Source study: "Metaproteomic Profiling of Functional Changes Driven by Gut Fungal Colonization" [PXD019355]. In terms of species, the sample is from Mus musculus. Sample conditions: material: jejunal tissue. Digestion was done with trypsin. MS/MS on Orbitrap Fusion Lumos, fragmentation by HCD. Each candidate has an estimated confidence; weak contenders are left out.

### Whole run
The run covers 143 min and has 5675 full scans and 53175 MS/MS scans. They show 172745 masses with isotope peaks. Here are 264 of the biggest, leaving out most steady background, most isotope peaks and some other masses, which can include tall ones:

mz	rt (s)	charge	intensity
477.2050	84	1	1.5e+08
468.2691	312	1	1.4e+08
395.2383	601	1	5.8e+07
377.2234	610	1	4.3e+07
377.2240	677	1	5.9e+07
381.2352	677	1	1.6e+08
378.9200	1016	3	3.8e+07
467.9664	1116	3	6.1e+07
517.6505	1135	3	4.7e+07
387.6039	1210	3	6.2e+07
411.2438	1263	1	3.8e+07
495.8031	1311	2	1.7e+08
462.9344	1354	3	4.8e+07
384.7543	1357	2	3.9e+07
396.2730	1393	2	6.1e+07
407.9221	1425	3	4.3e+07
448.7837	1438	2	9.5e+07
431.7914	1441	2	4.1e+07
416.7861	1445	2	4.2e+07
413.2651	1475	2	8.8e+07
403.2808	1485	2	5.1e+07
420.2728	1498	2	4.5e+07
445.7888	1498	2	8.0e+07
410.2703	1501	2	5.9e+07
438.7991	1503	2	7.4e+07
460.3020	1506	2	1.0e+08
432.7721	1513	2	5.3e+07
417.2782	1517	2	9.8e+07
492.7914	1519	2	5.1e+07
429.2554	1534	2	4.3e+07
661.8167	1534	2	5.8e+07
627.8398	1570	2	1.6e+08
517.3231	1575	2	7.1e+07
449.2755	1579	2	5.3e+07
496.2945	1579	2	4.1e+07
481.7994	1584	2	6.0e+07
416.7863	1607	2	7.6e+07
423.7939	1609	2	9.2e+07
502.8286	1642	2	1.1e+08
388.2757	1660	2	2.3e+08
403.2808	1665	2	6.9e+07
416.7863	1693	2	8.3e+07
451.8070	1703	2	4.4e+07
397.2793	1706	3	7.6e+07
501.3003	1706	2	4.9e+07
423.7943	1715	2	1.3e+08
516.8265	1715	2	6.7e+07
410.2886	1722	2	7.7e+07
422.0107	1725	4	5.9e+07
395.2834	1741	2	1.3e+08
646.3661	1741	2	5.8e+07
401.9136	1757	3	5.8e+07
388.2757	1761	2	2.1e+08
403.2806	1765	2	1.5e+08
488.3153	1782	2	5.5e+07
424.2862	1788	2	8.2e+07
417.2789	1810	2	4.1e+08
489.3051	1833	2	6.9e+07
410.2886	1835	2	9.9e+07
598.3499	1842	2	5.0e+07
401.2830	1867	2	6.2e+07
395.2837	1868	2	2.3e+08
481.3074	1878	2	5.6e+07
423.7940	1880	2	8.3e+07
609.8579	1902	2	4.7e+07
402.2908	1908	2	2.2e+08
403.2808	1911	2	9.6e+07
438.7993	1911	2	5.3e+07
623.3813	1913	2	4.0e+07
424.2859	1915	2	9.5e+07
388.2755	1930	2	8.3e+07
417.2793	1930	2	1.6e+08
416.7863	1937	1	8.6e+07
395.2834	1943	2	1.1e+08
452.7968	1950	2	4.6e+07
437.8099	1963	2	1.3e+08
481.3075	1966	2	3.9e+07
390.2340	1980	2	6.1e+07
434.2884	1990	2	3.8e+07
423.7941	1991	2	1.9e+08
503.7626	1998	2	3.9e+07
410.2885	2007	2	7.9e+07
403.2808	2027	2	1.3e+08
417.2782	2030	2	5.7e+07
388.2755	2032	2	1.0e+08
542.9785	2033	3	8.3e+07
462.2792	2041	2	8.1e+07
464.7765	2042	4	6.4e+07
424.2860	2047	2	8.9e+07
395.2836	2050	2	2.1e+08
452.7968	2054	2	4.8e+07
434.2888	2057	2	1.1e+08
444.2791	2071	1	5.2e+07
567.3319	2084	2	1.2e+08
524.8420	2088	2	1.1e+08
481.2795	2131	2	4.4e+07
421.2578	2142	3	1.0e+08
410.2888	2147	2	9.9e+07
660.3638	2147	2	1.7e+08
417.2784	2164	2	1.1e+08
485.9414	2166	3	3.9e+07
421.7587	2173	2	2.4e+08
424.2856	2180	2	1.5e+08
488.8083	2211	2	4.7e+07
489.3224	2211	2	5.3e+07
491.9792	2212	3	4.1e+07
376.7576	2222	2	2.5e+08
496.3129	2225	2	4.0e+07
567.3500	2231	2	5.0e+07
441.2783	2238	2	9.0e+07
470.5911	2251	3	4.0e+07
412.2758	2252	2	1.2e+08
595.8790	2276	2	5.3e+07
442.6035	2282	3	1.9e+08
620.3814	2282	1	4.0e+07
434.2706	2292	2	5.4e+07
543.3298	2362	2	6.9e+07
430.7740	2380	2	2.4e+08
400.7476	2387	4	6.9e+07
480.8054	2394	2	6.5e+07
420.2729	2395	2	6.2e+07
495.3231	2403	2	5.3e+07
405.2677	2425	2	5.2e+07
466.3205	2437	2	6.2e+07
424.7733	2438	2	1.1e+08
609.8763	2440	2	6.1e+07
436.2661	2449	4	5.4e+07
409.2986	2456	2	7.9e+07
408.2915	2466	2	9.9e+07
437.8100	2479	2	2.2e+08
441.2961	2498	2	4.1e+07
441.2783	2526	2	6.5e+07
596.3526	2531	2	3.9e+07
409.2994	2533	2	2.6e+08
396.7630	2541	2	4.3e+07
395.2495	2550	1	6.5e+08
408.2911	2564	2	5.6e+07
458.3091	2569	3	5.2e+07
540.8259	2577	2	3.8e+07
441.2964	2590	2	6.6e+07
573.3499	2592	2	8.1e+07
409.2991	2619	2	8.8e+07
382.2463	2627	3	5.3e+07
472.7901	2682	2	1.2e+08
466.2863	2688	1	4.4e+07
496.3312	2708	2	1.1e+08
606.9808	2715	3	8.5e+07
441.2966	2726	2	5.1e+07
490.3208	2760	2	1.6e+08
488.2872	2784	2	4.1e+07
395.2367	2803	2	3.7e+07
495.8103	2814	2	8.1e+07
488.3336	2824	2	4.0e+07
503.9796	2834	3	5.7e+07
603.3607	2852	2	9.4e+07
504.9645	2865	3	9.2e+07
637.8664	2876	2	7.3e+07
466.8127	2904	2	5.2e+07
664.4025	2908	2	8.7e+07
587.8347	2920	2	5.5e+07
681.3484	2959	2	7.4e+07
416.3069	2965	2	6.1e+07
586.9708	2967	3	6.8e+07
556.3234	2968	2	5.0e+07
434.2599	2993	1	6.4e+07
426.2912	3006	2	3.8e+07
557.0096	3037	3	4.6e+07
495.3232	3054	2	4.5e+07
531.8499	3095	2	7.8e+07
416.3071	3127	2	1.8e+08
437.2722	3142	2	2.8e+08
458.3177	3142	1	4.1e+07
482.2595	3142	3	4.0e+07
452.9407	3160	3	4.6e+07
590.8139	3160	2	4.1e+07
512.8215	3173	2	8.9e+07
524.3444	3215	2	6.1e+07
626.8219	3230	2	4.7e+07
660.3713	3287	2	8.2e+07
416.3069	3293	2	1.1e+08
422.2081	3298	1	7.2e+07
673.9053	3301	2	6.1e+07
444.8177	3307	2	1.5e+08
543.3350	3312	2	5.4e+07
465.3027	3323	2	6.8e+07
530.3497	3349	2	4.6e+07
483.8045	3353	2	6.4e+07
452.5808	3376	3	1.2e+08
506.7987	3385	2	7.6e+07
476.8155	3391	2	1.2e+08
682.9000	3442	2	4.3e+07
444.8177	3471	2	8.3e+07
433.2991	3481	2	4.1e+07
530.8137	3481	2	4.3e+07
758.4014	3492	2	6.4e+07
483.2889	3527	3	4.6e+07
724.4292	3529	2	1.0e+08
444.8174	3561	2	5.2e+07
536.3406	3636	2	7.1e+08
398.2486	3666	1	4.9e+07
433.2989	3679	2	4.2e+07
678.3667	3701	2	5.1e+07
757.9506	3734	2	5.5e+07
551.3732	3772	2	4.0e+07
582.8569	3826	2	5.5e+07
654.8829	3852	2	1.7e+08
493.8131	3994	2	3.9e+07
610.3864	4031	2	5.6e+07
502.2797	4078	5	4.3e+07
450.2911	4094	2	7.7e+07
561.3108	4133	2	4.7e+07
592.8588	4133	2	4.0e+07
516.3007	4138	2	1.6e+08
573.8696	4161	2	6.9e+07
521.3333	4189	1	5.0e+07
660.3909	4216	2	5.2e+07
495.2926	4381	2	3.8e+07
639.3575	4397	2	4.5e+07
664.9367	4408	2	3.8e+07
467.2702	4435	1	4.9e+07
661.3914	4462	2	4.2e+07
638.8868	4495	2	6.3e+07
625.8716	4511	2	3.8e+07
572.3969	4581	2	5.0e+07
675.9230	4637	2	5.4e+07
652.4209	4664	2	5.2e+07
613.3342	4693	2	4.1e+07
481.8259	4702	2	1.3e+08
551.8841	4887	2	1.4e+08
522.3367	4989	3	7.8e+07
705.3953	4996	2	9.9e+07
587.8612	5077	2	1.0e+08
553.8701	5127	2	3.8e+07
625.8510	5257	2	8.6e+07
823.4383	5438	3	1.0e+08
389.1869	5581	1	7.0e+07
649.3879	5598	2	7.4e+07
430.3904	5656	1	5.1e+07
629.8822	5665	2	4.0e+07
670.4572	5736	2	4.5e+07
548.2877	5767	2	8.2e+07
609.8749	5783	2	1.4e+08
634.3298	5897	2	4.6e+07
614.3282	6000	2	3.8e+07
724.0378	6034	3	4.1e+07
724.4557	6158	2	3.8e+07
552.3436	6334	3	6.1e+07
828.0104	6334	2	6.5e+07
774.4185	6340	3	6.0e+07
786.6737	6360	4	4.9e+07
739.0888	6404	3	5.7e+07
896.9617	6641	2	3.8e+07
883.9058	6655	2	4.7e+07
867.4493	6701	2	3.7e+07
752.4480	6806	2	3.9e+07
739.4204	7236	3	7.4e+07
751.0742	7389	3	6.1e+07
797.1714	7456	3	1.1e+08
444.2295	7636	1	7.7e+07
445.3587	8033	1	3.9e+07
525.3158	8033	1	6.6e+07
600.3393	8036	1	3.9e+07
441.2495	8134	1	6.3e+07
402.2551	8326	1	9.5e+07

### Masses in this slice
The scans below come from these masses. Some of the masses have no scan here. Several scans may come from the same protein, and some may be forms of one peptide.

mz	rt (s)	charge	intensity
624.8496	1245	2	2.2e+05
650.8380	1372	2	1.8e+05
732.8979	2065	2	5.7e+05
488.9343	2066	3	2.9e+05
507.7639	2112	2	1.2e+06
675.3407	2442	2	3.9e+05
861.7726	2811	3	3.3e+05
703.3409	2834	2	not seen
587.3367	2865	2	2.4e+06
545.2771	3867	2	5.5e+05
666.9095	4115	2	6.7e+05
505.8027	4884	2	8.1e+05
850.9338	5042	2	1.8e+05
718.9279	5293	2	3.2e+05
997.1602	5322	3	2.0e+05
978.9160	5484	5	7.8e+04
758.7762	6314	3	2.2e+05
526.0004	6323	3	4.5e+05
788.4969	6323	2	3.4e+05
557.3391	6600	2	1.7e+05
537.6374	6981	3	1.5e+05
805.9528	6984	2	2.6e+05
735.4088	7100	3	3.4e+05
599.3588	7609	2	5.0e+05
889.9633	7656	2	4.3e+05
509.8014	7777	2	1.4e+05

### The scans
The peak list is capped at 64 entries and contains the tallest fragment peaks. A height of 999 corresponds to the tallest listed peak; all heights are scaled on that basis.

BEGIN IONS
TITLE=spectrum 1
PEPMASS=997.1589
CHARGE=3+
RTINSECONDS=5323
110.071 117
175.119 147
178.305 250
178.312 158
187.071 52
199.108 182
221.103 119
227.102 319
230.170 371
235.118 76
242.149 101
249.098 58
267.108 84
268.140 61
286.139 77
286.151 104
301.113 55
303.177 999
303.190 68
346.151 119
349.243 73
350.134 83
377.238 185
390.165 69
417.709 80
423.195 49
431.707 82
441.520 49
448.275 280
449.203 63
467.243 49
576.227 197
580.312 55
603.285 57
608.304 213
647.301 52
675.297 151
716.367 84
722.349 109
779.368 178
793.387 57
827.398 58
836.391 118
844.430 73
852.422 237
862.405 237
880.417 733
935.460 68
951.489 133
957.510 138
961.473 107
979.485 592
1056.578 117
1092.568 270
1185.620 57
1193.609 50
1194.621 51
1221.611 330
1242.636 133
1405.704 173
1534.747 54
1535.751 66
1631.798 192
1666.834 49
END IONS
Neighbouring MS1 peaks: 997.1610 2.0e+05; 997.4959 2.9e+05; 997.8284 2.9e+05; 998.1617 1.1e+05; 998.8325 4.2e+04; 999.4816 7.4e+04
Possible peptides:
- [+229.1629]-FAC[+57.0215]NGTVIEHPEYGEVIQLQGDQR [high]
Peak assignments:
- imm. H, 110.071
- y1, 175.119
- internal GE, 187.071
- internal PE-CO, 199.108
- internal PE, 227.102
- whole tag, 230.170
- internal HP, 235.118
- internal IQ, 242.149
- internal EH-H2O, 249.098
- internal EH, 267.108
- internal GEV, 286.139
- y2-NH3, 286.151
- internal QGD, 301.113
- y2, 303.177
- a1, 349.243
- internal EYG, 350.134
- b1, 377.238
- internal PEY, 390.165
- b2, 448.275
- internal YGEV, 449.203
- internal PEYGE, 576.227
- a3, 580.312
- y5, 603.285
- b3, 608.304
- internal PEYGEV, 675.297
- y6, 716.367
- b4, 722.349
- b5, 779.368
- y7-NH3, 827.398
- y7, 844.430
- a6, 852.422
- b6-H2O, 862.405
- b6, 880.417
- a7, 951.489
- y8, 957.510
- b7-H2O, 961.473
- b7, 979.485
- y9, 1056.578
- b8, 1092.568
- y10, 1185.620
- a9, 1193.609
- a9+i, 1194.621
- b9, 1221.611
- y11, 1242.636
- y12, 1405.704
- y13, 1534.747
- y13+i, 1535.751
- y14, 1631.798

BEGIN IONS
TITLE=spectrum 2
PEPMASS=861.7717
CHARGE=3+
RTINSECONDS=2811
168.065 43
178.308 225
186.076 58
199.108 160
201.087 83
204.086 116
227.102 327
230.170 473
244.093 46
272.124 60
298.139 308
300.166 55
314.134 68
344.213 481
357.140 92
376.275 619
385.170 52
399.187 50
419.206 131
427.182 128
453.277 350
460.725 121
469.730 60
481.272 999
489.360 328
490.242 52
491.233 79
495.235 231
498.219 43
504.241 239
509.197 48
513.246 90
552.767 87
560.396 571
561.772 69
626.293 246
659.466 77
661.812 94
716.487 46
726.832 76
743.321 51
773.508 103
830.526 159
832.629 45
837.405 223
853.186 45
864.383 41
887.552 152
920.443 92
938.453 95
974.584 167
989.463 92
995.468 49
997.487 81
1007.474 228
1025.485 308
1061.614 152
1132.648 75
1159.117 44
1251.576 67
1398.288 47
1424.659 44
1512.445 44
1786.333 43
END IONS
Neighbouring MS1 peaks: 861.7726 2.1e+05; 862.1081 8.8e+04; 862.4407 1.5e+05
Possible peptides:
- [+229.1629]-NHPGSDTSPEAEASSGGGGVALK[+229.1629] [high]
Peak assignments:
- internal PE-CO, 199.108
- internal EA, 201.087
- internal PE, 227.102
- whole tag, 230.170
- internal AEA, 272.124
- internal PEA, 298.139
- internal SPE, 314.134
- b1, 344.213
- internal PGSD, 357.140
- y1, 376.275
- internal SPEA, 385.170
- b6(2+), 419.206
- internal PEAE, 427.182
- a2, 453.277
- b7-H2O(2+), 460.725
- b7(2+), 469.730
- b2, 481.272
- y2, 489.360
- internal PEAEA, 498.219
- b8-H2O(2+), 504.241
- b8(2+), 513.246
- b9-H2O(2+), 552.767
- y3, 560.396
- b9(2+), 561.772
- b10(2+), 626.293
- y4, 659.466
- b11(2+), 661.812
- y5, 716.487
- y6, 773.508
- y7, 830.526
- b6, 837.405
- y8, 887.552
- b7-H2O, 920.443
- b7, 938.453
- y9, 974.584
- a8, 997.487
- b8-H2O, 1007.474
- b8, 1025.485
- y10, 1061.614
- y11, 1132.648
- b10, 1251.576

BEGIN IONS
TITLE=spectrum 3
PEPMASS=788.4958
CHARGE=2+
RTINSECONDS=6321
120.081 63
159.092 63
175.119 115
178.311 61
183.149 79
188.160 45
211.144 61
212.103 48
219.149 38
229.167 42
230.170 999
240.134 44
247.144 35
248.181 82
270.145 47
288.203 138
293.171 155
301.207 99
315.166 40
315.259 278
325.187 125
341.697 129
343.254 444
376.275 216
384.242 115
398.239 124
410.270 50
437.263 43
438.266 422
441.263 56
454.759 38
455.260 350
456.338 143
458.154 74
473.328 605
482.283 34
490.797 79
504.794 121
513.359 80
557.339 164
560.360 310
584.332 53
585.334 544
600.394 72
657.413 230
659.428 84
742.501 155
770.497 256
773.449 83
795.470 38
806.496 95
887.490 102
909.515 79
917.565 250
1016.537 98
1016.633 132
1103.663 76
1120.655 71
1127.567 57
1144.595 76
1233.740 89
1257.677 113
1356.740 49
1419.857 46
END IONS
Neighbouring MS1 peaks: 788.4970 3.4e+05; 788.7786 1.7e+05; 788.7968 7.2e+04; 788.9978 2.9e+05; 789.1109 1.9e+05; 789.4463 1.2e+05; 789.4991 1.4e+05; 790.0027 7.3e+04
Possible peptides:
- [+229.1629]-IIGSGIFVSPK[+229.1629] [high]
Peak assignments:
- imm. F, 120.081
- whole tag, 230.170
- internal IGSG, 315.166
- a1, 315.259
- b1, 343.254
- y1, 376.275
- b2, 456.338
- y2, 473.328
- b3, 513.359
- y3, 560.360
- b4, 600.394
- b5, 657.413
- y4, 659.428
- a6, 742.501
- b6, 770.497
- y5, 806.496
- b7, 917.565
- b8, 1016.633
- b9, 1103.663
- y9, 1120.655
- y10, 1233.740

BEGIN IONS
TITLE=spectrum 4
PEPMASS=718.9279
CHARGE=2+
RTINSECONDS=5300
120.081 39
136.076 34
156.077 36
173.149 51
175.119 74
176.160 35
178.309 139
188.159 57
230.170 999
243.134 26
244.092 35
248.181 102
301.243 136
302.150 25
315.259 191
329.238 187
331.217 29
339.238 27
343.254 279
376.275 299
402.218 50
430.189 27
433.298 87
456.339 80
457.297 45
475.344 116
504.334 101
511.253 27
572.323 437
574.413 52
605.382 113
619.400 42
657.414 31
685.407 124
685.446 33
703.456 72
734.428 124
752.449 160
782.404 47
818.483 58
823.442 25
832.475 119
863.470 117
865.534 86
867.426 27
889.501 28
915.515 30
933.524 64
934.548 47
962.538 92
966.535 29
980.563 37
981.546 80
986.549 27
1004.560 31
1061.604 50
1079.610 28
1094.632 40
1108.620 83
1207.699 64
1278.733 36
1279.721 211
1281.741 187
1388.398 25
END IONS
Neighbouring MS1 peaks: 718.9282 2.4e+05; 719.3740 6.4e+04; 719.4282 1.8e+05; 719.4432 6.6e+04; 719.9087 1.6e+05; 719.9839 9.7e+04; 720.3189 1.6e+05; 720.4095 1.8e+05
Possible peptides:
- [+229.1629]-VQDIFTAGK[+229.1629] [high]
Peak assignments:
- imm. F, 120.081
- whole tag, 230.170
- a1, 301.243
- b1, 329.238
- y1, 376.275
- y2, 433.298
- b2, 457.297
- y3, 504.334
- b3, 572.323
- y4, 605.382
- a4, 657.414
- b4, 685.407
- y5, 752.449
- b5, 832.475
- y6, 865.534
- b6-H2O, 915.515
- b6, 933.524
- y7, 980.563
- b7-H2O, 986.549
- b7, 1004.560
- y8, 1108.620

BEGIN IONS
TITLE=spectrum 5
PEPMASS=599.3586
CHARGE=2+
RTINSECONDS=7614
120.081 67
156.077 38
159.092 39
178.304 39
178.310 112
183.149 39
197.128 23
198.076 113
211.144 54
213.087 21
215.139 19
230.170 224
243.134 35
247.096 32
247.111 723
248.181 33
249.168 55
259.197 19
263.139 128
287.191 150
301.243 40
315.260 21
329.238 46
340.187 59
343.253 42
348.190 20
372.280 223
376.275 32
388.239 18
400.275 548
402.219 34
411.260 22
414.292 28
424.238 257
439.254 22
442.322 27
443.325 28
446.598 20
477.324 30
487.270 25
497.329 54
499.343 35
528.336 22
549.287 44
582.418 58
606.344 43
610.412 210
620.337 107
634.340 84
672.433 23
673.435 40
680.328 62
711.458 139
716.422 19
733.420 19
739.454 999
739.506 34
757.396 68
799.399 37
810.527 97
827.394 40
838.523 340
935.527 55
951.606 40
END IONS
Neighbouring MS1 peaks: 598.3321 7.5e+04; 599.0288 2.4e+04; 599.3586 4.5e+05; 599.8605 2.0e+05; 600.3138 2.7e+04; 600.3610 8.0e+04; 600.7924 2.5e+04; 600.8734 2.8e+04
Possible peptides:
- [+229.1629]-GIPIEVIPM [high]
Peak assignments:
- internal IP-CO, 183.149
- internal IP, 211.144
- internal IE-CO, 215.139
- whole tag, 230.170
- internal IE, 243.134
- y2, 247.111
- a1, 259.197
- b1, 287.191
- internal PIE, 340.187
- a2, 372.280
- b2, 400.275
- internal PIEV, 439.254
- b3, 497.329
- a4, 582.418
- b4, 610.412
- a5, 711.458
- b5, 739.454
- a6, 810.527
- b6, 838.523
- b7, 951.606

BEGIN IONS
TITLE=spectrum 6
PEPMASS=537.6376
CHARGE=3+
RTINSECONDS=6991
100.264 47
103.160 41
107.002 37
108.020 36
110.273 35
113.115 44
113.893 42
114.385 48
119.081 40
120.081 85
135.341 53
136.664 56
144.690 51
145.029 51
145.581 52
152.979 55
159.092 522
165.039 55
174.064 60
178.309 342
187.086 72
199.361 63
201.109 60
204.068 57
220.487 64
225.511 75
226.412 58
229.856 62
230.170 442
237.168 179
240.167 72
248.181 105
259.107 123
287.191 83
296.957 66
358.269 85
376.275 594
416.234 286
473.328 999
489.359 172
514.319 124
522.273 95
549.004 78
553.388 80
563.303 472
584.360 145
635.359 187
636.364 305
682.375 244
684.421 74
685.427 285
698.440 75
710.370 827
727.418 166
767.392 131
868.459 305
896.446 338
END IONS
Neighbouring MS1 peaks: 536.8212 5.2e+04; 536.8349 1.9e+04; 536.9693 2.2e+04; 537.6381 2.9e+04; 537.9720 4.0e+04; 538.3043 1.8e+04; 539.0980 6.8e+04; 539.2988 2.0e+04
Possible peptides:
- [+229.1629]-GEFFWLEPK[+229.1629] [high]
Peak assignments:
- imm. F, 120.081
- imm. W, 159.092
- whole tag, 230.170
- y2(2+), 237.168
- b1, 287.191
- y1, 376.275
- b2, 416.234
- y2, 473.328
- b3, 563.303
- y3-H2O, 584.360
- a4, 682.375
- b4, 710.370
- a5, 868.459
- b5, 896.446

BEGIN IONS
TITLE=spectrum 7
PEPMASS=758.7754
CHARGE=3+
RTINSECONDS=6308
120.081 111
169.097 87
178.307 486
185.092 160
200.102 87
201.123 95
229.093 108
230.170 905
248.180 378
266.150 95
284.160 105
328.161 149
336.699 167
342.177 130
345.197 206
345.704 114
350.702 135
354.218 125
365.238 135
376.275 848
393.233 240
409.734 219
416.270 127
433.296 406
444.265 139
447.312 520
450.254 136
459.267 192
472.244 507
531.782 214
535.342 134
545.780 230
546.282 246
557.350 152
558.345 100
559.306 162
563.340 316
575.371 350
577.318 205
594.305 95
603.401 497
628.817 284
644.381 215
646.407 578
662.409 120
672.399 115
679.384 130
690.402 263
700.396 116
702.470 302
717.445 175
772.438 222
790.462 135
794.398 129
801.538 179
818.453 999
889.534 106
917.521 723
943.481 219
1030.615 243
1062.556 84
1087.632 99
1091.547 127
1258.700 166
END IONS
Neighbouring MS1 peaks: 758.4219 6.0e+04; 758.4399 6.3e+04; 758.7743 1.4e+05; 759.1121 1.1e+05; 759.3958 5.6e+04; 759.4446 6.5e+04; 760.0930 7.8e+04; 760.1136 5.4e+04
Possible peptides:
- [+229.1629]-YPSLQVIGGNVVTAAQAK[+229.1629] [high]
Peak assignments:
- internal GGN, 229.093
- whole tag, 230.170
- internal GGNV, 328.161
- internal IGGN, 342.177
- a1, 365.238
- y1, 376.275
- b1, 393.233
- y2, 447.312
- y3-NH3, 558.345
- b3-H2O, 559.306
- y3, 575.371
- b3, 577.318
- y4, 646.407
- a4, 662.409
- b4, 690.402
- y5, 717.445
- a5, 790.462
- b5, 818.453
- a6, 889.534
- b6, 917.521
- b7, 1030.615
- b8, 1087.632
- b10, 1258.700

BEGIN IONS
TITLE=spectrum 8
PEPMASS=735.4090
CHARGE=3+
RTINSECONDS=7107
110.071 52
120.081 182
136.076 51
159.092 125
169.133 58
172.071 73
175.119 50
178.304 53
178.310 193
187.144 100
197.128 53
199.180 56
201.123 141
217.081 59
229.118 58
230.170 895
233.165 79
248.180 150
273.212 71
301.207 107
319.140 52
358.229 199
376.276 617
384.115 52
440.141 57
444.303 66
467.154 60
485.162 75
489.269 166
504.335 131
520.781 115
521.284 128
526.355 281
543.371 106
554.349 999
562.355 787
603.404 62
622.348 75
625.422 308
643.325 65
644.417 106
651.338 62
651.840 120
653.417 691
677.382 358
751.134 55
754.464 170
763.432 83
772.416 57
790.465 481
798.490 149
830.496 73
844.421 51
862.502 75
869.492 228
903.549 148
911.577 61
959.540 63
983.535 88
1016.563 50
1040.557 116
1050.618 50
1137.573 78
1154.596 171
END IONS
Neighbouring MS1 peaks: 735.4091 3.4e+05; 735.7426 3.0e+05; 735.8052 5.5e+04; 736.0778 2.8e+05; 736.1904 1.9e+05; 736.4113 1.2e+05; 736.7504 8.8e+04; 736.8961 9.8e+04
Possible peptides:
- [+229.1629]-AGPVVTDNGNFILDWK[+229.1629] [high]
Peak assignments:
- imm. F, 120.081
- imm. W, 159.092
- internal PV-CO, 169.133
- internal NG, 172.071
- internal PV, 197.128
- internal VT, 201.123
- internal TD, 217.081
- internal LD, 229.118
- whole tag, 230.170
- a1, 273.212
- b1, 301.207
- internal GNF, 319.140
- b2, 358.229
- y1, 376.276
- internal FILD, 489.269
- a4, 526.355
- b4, 554.349
- y2, 562.355
- a5, 625.422
- b5, 653.417
- y3, 677.382
- b6, 754.464
- y4, 790.465
- b7, 869.492
- y5, 903.549
- b8, 983.535
- b9, 1040.557
- y6, 1050.618
- b10-NH3, 1137.573
- b10, 1154.596

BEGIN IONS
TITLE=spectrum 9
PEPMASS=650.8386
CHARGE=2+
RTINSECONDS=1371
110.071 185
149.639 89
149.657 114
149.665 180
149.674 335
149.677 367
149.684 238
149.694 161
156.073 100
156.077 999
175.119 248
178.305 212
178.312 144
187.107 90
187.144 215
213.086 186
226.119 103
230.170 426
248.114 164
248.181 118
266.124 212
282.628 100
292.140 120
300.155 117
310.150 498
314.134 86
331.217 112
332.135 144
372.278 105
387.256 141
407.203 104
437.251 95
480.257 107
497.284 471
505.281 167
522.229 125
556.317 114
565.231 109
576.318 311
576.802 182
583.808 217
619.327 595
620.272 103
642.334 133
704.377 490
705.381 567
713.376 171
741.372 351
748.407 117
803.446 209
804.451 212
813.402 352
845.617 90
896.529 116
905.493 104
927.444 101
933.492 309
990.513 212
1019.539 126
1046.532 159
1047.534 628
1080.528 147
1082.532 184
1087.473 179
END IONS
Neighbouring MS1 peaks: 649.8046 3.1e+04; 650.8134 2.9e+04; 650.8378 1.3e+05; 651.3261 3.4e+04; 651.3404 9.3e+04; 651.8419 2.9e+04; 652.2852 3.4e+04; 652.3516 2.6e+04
Possible peptides:
- [+229.1629]-TSSAQVEGGVH [high]
Peak assignments:
- imm. H, 110.071
- y1, 156.077
- whole tag, 230.170
- b1, 331.217
- b3, 505.281
- b4, 576.318
- b5, 704.377
- b6, 803.446
- b6+i, 804.451
- b9, 1046.532

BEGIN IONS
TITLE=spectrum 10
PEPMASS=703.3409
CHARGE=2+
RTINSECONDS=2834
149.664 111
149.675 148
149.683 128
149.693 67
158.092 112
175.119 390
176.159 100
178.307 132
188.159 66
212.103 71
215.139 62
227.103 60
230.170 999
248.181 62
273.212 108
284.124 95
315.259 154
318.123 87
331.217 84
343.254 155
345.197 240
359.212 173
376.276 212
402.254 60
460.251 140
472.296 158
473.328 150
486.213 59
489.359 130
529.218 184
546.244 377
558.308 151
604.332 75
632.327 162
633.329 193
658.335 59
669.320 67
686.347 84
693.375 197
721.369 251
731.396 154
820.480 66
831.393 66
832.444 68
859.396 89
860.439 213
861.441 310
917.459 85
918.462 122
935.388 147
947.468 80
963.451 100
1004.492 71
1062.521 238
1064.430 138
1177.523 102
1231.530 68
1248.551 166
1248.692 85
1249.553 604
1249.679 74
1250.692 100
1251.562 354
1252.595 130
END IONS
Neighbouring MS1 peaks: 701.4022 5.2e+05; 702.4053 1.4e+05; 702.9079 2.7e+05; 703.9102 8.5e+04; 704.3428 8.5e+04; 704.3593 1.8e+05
Possible peptides:
- [+229.1629]-LEC[+57.0215]VEPNC[+57.0215]R [high]
Peak assignments:
- y1-NH3, 158.092
- y1, 175.119
- whole tag, 230.170
- a1, 315.259
- y2-NH3, 318.123
- b1, 343.254
- b2, 472.296
- y4-NH3, 529.218
- y4, 546.244
- a3, 604.332
- b3, 632.327
- b4, 731.396
- a5, 832.444
- b5, 860.439

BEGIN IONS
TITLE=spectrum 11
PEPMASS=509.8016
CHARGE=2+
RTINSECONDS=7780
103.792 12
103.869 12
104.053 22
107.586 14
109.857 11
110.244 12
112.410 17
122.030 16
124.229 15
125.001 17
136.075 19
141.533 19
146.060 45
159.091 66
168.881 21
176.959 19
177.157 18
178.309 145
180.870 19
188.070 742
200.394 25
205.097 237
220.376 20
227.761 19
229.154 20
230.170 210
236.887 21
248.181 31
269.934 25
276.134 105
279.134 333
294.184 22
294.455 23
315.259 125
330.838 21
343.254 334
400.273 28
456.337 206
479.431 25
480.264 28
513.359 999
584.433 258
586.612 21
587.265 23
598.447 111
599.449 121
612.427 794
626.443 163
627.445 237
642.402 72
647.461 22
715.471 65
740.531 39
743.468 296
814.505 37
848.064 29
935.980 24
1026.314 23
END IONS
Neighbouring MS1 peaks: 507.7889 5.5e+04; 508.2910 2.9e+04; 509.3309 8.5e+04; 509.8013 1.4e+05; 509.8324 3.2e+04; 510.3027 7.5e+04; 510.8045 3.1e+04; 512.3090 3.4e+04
Possible peptides:
- [+229.1629]-LLGVMAW [high]
Peak assignments:
- imm. M, 104.053
- imm. W, 159.091
- y1, 205.097
- whole tag, 230.170
- y2, 276.134
- a1, 315.259
- b1, 343.254
- b2, 456.337
- b3, 513.359
- a4, 584.433
- b4, 612.427
- a5, 715.471
- b5, 743.468
- b6, 814.505

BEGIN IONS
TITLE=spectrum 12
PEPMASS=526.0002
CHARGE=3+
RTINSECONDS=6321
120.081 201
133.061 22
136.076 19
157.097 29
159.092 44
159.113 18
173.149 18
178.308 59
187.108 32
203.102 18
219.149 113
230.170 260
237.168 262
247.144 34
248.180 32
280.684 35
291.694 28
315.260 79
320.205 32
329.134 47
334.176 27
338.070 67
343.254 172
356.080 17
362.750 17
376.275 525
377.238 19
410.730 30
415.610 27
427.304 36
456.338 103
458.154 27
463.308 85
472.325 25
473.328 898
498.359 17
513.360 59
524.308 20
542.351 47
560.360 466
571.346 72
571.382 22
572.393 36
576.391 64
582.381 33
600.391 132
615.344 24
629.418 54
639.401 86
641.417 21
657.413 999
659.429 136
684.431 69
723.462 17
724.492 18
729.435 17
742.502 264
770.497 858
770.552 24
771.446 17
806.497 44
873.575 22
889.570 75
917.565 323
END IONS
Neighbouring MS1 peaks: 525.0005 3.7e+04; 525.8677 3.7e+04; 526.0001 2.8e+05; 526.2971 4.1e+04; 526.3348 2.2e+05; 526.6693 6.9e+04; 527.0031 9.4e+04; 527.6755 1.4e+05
Same neutral mass as scan 3, in a different charge state and at about the same time. Recurring here: that scan's b5, b6, b7, y1, y2, y3, y4 and y5.
Possible peptides:
- [+229.1629]-IIGSGIFVSPK[+229.1629] [high]
Peak assignments:
- imm. F, 120.081
- internal VS-CO, 159.113
- internal VS, 187.108
- internal FV-CO, 219.149
- whole tag, 230.170
- y2(2+), 237.168
- internal FV, 247.144
- y3(2+), 280.684
- a1, 315.260
- internal FVS, 334.176
- b1, 343.254
- y1, 376.275
- b2, 456.338
- y2, 473.328
- b3, 513.360
- y3-H2O, 542.351
- y3, 560.360
- a4, 572.393
- b4-H2O, 582.381
- b4, 600.391
- a5, 629.418
- b5-H2O, 639.401
- y4-H2O, 641.417
- b5, 657.413
- y4, 659.429
- a6, 742.502
- b6, 770.497
- y5, 806.497
- a7, 889.570
- b7, 917.565

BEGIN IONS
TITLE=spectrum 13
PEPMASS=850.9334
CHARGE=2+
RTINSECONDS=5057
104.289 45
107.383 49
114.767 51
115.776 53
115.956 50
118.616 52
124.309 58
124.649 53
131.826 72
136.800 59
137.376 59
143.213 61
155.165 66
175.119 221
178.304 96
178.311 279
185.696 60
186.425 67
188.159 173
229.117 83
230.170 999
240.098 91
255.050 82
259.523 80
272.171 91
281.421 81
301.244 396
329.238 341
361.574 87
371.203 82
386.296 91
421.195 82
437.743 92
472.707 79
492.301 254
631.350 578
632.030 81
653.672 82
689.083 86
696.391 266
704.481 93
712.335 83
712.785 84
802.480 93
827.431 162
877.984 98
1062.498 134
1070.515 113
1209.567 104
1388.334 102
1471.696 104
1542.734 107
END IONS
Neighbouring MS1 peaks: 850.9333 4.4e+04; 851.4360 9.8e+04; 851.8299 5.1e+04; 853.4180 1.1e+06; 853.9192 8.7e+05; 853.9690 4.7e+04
Possible peptides:
- [+229.1629]-VYFGMQDGSVNVR [high]
Peak assignments:
- y1, 175.119
- whole tag, 230.170
- a1, 301.244
- b1, 329.238
- y3-NH3, 371.203
- b2, 492.301
- y6, 631.350
- b4, 696.391
- b5, 827.431
- y10, 1062.498
- b7, 1070.515
- y11, 1209.567

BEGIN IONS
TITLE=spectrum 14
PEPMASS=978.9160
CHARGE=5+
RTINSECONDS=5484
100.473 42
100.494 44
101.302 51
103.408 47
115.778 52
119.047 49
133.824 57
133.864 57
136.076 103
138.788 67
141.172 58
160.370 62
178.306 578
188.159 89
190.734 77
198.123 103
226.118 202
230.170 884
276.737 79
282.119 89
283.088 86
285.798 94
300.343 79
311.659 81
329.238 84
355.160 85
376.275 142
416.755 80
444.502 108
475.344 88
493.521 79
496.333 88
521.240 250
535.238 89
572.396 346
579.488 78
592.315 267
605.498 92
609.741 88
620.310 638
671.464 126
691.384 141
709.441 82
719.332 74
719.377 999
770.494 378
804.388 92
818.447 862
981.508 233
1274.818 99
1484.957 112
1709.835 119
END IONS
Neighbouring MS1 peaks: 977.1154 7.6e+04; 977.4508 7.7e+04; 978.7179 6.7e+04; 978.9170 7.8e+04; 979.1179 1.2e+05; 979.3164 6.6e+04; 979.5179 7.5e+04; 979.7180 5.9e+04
Possible peptides:
- [+229.1629]-MC[+57.0215]VVVYPQEGNSGAEETTDDLEEQHK[+229.1629]PIFK[+229.1629]PTPVK[+229.1629] with an M+1 precursor [fairly high]
Peak assignments:
- imm. Y, 136.076
- internal PQ-CO, 198.123
- internal PQ, 226.118
- whole tag, 230.170
- internal PQE, 355.160
- y1, 376.275
- y2, 475.344
- b2, 521.240
- y3, 572.396
- a3, 592.315
- b3, 620.310
- a4, 691.384
- b4, 719.377
- y5, 770.494
- b5, 818.447
- b6, 981.508
- y7, 1274.818
- y9, 1484.957

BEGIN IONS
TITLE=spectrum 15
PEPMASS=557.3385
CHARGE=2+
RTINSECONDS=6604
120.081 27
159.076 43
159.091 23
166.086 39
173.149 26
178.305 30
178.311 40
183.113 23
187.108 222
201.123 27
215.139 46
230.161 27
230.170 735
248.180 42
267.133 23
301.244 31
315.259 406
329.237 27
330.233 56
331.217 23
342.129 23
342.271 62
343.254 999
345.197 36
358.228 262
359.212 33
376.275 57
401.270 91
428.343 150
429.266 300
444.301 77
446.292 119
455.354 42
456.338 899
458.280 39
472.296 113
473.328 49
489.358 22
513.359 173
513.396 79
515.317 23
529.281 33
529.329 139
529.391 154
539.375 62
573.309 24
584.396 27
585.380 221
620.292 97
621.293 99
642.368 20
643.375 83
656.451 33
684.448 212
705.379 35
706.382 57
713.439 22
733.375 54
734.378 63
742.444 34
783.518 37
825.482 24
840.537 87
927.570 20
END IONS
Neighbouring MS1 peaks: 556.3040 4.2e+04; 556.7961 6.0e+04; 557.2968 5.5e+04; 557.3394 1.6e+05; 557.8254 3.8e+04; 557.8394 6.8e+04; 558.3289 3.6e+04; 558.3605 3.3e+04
Possible peptides:
- [+229.1629]-LELVVGSPA [high]
Peak assignments:
- y2, 187.108
- whole tag, 230.170
- a1, 315.259
- b1, 343.254
- a2, 444.301
- b2, 472.296
- b3, 585.380
- a4, 656.451
- b4, 684.448
- b5, 783.518
- b6, 840.537
- b7, 927.570

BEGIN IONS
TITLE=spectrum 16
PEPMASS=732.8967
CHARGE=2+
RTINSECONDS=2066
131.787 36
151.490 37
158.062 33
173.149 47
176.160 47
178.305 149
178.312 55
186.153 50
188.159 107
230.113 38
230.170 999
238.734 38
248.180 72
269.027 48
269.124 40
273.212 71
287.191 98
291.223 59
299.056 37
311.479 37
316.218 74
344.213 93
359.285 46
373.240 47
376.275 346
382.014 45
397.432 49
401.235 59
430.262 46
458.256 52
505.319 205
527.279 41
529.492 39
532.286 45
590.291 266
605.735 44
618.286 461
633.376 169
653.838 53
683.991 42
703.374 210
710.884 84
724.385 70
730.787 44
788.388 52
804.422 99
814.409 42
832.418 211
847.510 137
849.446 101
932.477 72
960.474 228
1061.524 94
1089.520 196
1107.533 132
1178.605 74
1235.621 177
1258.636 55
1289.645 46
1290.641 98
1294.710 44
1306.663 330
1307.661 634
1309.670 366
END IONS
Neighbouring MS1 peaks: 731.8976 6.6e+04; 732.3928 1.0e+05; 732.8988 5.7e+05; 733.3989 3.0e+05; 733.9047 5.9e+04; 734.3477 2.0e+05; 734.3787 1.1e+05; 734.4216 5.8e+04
Possible peptides:
- [+229.1629]-GGGGC[+57.0215]LTQEK[+229.1629] [high]
Peak assignments:
- whole tag, 230.170
- b1, 287.191
- a2, 316.218
- b2, 344.213
- a3, 373.240
- y1, 376.275
- b3, 401.235
- a4, 430.262
- b4, 458.256
- y2, 505.319
- a5, 590.291
- b5, 618.286
- y3, 633.376
- prec-NH3(2+), 724.385
- a7, 804.422
- b7-H2O, 814.409
- b7, 832.418
- y5, 847.510
- a8, 932.477
- b8, 960.474
- a9, 1061.524
- b9, 1089.520
- y9, 1178.605

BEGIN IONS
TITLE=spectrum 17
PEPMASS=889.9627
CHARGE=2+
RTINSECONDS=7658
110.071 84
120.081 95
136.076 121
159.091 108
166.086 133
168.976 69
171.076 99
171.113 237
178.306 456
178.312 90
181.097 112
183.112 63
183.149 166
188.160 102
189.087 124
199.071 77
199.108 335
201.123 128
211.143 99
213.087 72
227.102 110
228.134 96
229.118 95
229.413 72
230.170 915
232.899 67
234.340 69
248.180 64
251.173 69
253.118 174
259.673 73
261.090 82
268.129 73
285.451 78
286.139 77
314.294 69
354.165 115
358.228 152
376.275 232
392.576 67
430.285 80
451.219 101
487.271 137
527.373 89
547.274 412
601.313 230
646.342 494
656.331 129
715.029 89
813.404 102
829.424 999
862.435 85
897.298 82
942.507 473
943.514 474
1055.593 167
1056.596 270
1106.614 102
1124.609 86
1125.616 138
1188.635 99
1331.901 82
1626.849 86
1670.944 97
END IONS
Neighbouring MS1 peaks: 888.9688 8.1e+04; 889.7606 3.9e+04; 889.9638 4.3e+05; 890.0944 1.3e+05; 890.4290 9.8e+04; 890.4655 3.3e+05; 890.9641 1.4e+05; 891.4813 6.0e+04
Possible peptides:
- [+229.1629]-QENLDLIC[+57.0215]IPTSF [high]
Peak assignments:
- imm. F, 120.081
- y1, 166.086
- whole tag, 230.170
- y2, 253.118
- internal PTS-H2O, 268.129
- internal PTS, 286.139
- y3, 354.165
- b1, 358.228
- y4, 451.219
- b2, 487.271
- b3, 601.313
- b5, 829.424
- b6, 942.507
- b6+i, 943.514
- b7, 1055.593

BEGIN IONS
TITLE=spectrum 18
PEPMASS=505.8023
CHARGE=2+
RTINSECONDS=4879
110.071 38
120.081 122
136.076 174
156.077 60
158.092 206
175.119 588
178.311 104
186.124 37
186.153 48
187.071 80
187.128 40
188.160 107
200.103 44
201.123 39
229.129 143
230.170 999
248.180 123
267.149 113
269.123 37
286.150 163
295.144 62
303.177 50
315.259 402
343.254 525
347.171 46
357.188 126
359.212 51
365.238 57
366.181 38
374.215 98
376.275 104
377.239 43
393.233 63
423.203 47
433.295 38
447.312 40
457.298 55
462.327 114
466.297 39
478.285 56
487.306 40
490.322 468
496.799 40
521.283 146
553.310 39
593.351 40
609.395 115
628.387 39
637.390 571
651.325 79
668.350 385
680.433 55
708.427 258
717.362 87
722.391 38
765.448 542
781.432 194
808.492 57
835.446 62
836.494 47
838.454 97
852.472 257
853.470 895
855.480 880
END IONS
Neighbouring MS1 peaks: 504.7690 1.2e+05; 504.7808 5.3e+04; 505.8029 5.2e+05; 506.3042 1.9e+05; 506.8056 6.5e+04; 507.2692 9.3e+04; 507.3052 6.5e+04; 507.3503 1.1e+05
Possible peptides:
- [+229.1629]-LFFAGAR [high]
Peak assignments:
- imm. F, 120.081
- y1-NH3, 158.092
- y1, 175.119
- internal AGA, 200.103
- y2-NH3, 229.129
- whole tag, 230.170
- internal FF-CO, 267.149
- y3-NH3, 286.150
- internal FF, 295.144
- y3, 303.177
- a1, 315.259
- b1, 343.254
- internal FAGA, 347.171
- y4-NH3, 357.188
- internal FFA, 366.181
- y4, 374.215
- internal FFAG, 423.203
- a2, 462.327
- b2, 490.322
- prec-H2O(2+), 496.799
- y5, 521.283
- a3, 609.395
- b3, 637.390
- y6-NH3, 651.325
- y6, 668.350
- a4, 680.433
- b4, 708.427
- b5, 765.448
- a6, 808.492
- b6, 836.494

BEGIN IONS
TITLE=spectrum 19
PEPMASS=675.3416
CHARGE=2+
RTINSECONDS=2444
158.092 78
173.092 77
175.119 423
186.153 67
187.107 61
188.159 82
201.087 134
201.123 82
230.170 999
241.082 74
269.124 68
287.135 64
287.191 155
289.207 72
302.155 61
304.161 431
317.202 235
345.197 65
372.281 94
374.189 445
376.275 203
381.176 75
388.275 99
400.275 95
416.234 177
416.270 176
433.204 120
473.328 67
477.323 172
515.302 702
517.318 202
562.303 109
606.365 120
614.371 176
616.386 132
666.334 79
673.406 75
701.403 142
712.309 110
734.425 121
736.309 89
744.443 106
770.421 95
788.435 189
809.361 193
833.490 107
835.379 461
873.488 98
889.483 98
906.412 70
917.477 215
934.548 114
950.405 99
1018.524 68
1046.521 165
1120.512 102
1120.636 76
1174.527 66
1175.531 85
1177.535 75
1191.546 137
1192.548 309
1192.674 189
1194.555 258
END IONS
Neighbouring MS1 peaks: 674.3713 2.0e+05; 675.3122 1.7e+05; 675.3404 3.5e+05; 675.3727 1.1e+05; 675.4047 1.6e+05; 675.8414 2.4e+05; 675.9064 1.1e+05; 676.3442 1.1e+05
Possible peptides:
- [+229.1629]-GLDVSSEEER [high]
Peak assignments:
- y1-NH3, 158.092
- y1, 175.119
- whole tag, 230.170
- y2-NH3, 287.135
- b1, 287.191
- y2, 304.161
- a2, 372.281
- b2, 400.275
- y3, 433.204
- b3, 515.302
- b4, 614.371
- prec-H2O(2+), 666.334
- a5, 673.406
- b5, 701.403
- y6, 736.309
- b6-H2O, 770.421
- b6, 788.435
- y7, 835.379
- a7, 889.483
- b7, 917.477
- y8, 950.405
- a8, 1018.524
- b8, 1046.521

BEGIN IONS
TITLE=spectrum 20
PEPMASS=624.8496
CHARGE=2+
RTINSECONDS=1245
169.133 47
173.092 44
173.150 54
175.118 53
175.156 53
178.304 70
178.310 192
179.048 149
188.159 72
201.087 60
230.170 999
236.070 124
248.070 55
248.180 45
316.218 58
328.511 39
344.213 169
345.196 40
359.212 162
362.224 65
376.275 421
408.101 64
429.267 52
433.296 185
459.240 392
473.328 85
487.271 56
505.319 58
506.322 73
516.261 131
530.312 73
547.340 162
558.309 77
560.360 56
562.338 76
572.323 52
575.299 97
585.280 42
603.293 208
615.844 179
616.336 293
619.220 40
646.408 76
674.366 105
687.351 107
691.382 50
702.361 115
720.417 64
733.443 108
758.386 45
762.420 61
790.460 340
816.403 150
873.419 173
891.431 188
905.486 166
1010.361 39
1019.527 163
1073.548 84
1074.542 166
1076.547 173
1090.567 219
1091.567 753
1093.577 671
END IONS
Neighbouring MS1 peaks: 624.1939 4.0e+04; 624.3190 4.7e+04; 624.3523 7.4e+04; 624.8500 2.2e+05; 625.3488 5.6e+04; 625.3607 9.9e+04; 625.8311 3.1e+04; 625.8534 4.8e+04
Possible peptides:
- [+229.1629]-NDGSVNGK[+229.1629] [high]
Peak assignments:
- whole tag, 230.170
- a1, 316.218
- b1, 344.213
- y1, 376.275
- y2, 433.296
- b2, 459.240
- b3, 516.261
- y3-NH3, 530.312
- y3, 547.340
- a4, 575.299
- b4-H2O, 585.280
- b4, 603.293
- prec-H2O(2+), 615.844
- prec-NH3(2+), 616.336
- y4, 646.408
- a5, 674.366
- b5, 702.361
- y5, 733.443
- y6, 790.460
- b6, 816.403
- b7, 873.419
- y7, 905.486

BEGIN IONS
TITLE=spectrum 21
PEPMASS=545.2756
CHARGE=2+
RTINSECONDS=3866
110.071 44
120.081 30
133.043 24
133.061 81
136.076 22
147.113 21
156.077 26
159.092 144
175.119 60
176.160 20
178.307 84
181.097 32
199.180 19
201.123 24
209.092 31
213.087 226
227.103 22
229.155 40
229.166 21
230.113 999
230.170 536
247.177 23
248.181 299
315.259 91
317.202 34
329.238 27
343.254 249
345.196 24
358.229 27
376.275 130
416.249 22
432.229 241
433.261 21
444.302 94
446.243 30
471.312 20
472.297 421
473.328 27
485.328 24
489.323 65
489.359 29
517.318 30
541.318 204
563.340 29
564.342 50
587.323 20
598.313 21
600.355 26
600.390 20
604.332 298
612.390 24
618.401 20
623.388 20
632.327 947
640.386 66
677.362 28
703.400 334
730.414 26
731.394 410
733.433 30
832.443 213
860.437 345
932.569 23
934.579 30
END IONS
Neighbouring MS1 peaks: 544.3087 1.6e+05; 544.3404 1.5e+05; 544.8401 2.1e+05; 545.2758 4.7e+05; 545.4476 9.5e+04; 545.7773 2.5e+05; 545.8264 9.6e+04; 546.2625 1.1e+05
Compared with scan 10, the neutral mass is about 316.13 Da lighter. The peaks in common include scan 10's b1, b2, b3, b4 and b5. Moved by the same mass: that scan's y4 to 230.113 (y2 here).
Possible peptides:
- [+229.1629]-LEC[+57.0215]VEPN [fairly high]
Peak assignments:
- imm. C(cam), 133.043
- y1, 133.061
- internal EP-H2O, 209.092
- y2-NH3, 213.087
- internal EP, 227.103
- y2, 230.113
- whole tag, 230.170
- a1, 315.259
- b1, 343.254
- a2, 444.302
- b2, 472.297
- a3, 604.332
- b3, 632.327
- a4, 703.400
- b4, 731.394
- a5, 832.443
- b5, 860.437

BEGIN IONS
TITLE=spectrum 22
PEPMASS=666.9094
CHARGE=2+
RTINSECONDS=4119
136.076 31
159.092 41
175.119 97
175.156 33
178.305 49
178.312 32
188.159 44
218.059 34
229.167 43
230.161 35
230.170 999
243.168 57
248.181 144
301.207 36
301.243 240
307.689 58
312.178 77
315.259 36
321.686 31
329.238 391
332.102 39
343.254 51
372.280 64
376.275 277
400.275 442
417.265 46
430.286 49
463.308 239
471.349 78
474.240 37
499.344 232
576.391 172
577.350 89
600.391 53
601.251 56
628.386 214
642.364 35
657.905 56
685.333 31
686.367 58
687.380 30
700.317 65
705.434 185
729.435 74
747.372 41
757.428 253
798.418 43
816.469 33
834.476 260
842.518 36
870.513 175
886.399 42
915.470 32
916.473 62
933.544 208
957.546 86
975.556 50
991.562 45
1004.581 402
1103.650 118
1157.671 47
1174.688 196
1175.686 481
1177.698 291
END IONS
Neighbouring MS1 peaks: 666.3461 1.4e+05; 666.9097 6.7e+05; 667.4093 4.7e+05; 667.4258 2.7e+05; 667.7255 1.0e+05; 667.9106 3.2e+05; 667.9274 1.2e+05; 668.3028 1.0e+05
Possible peptides:
- [+229.1629]-VAVEELSK[+229.1629] [high]
Peak assignments:
- whole tag, 230.170
- a1, 301.243
- b1, 329.238
- a2, 372.280
- y1, 376.275
- b2, 400.275
- y2, 463.308
- a3, 471.349
- b3, 499.344
- y3, 576.391
- a4, 600.391
- b4, 628.386
- prec-H2O(2+), 657.905
- y4, 705.434
- a5, 729.435
- b5, 757.428
- y5-H2O, 816.469
- y5, 834.476
- a6, 842.518
- b6, 870.513
- y6, 933.544
- b7, 957.546
- y7, 1004.581

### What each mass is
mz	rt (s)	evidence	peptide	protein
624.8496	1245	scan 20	[+229.1629]-NDGSVNGK[+229.1629]	Tbcb
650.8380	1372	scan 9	[+229.1629]-TSSAQVEGGVH	Impdh2
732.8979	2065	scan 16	[+229.1629]-GGGGC[+57.0215]LTQEK[+229.1629]	Rpia
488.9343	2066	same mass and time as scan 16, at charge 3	[+229.1629]-GGGGC[+57.0215]LTQEK[+229.1629]	Rpia
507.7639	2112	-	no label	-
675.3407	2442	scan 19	[+229.1629]-GLDVSSEEER	Nqo2
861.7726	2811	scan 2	[+229.1629]-NHPGSDTSPEAEASSGGGGVALK[+229.1629]	Slc7a8
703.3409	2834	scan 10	[+229.1629]-LEC[+57.0215]VEPNC[+57.0215]R	Rpl36a
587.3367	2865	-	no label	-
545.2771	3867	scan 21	[+229.1629]-LEC[+57.0215]VEPN	Rpl36a
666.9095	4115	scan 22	[+229.1629]-VAVEELSK[+229.1629]	Nqo2
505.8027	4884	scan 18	[+229.1629]-LFFAGAR	Slc7a8
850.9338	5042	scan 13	[+229.1629]-VYFGMQDGSVNVR	Rpia
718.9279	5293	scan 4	[+229.1629]-VQDIFTAGK[+229.1629]	Slc7a8
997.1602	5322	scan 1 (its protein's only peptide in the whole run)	[+229.1629]-FAC[+57.0215]NGTVIEHPEYGEVIQLQGDQR	Eif1b (or a close relative) (rests on one peptide)
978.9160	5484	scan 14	[+229.1629]-MC[+57.0215]VVVYPQEGNSGAEETTDDLEEQHK[+229.1629]PIFK[+229.1629]PTPVK[+229.1629] with an M+1 precursor	Slc7a8
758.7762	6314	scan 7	[+229.1629]-YPSLQVIGGNVVTAAQAK[+229.1629]	Impdh2
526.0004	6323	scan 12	[+229.1629]-IIGSGIFVSPK[+229.1629]	Slc7a8
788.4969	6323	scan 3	[+229.1629]-IIGSGIFVSPK[+229.1629]	Slc7a8
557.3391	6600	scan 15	[+229.1629]-LELVVGSPA	Tbcb
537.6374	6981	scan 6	[+229.1629]-GEFFWLEPK[+229.1629]	Slc7a8
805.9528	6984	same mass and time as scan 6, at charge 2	[+229.1629]-GEFFWLEPK[+229.1629]	Slc7a8
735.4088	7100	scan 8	[+229.1629]-AGPVVTDNGNFILDWK[+229.1629]	Rpia
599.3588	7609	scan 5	[+229.1629]-GIPIEVIPM	Rpia
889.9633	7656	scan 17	[+229.1629]-QENLDLIC[+57.0215]IPTSF	Rpia
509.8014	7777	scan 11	[+229.1629]-LLGVMAW	Slc7a8

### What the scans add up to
- Scans 2, 3, 4, 6, 11, 12, 14 and 18: 7 peptides of Large neutral amino acids transporter small subunit 2 (Slc7a8, Q9QXW9). These scans cover residues 14-36, 52-62, 185-193, 211-219, 309-315, 339-345 and 489-523 of its 531 residues.
- Scans 5, 8, 13, 16 and 17: 5 peptides of Ribose-5-phosphate isomerase (Rpia, P47968). These scans cover residues 114-126, 167-176, 205-213, 239-254 and 287-299 of its 303 residues.
- Scans 7 and 9: 2 peptides of Inosine-5'-monophosphate dehydrogenase 2 (Impdh2, P24547). These scans cover residues 294-311 and 494-504 of its 514 residues.
- Scans 10 and 21: 2 peptides of Large ribosomal subunit protein eL42 (Rpl36a, P83882). These scans cover residues 70-78 of its 106 residues.
- Scans 15 and 20: 2 peptides of Tubulin-folding cofactor B (Tbcb, Q9D1E6). These scans cover residues 41-49 and 204-211 of its 244 residues.
- Scans 19 and 22: 2 peptides of Ribosyldihydronicotinamide dehydrogenase [quinone] (Nqo2, Q9JI75). These scans cover residues 25-32 and 192-201 of its 231 residues.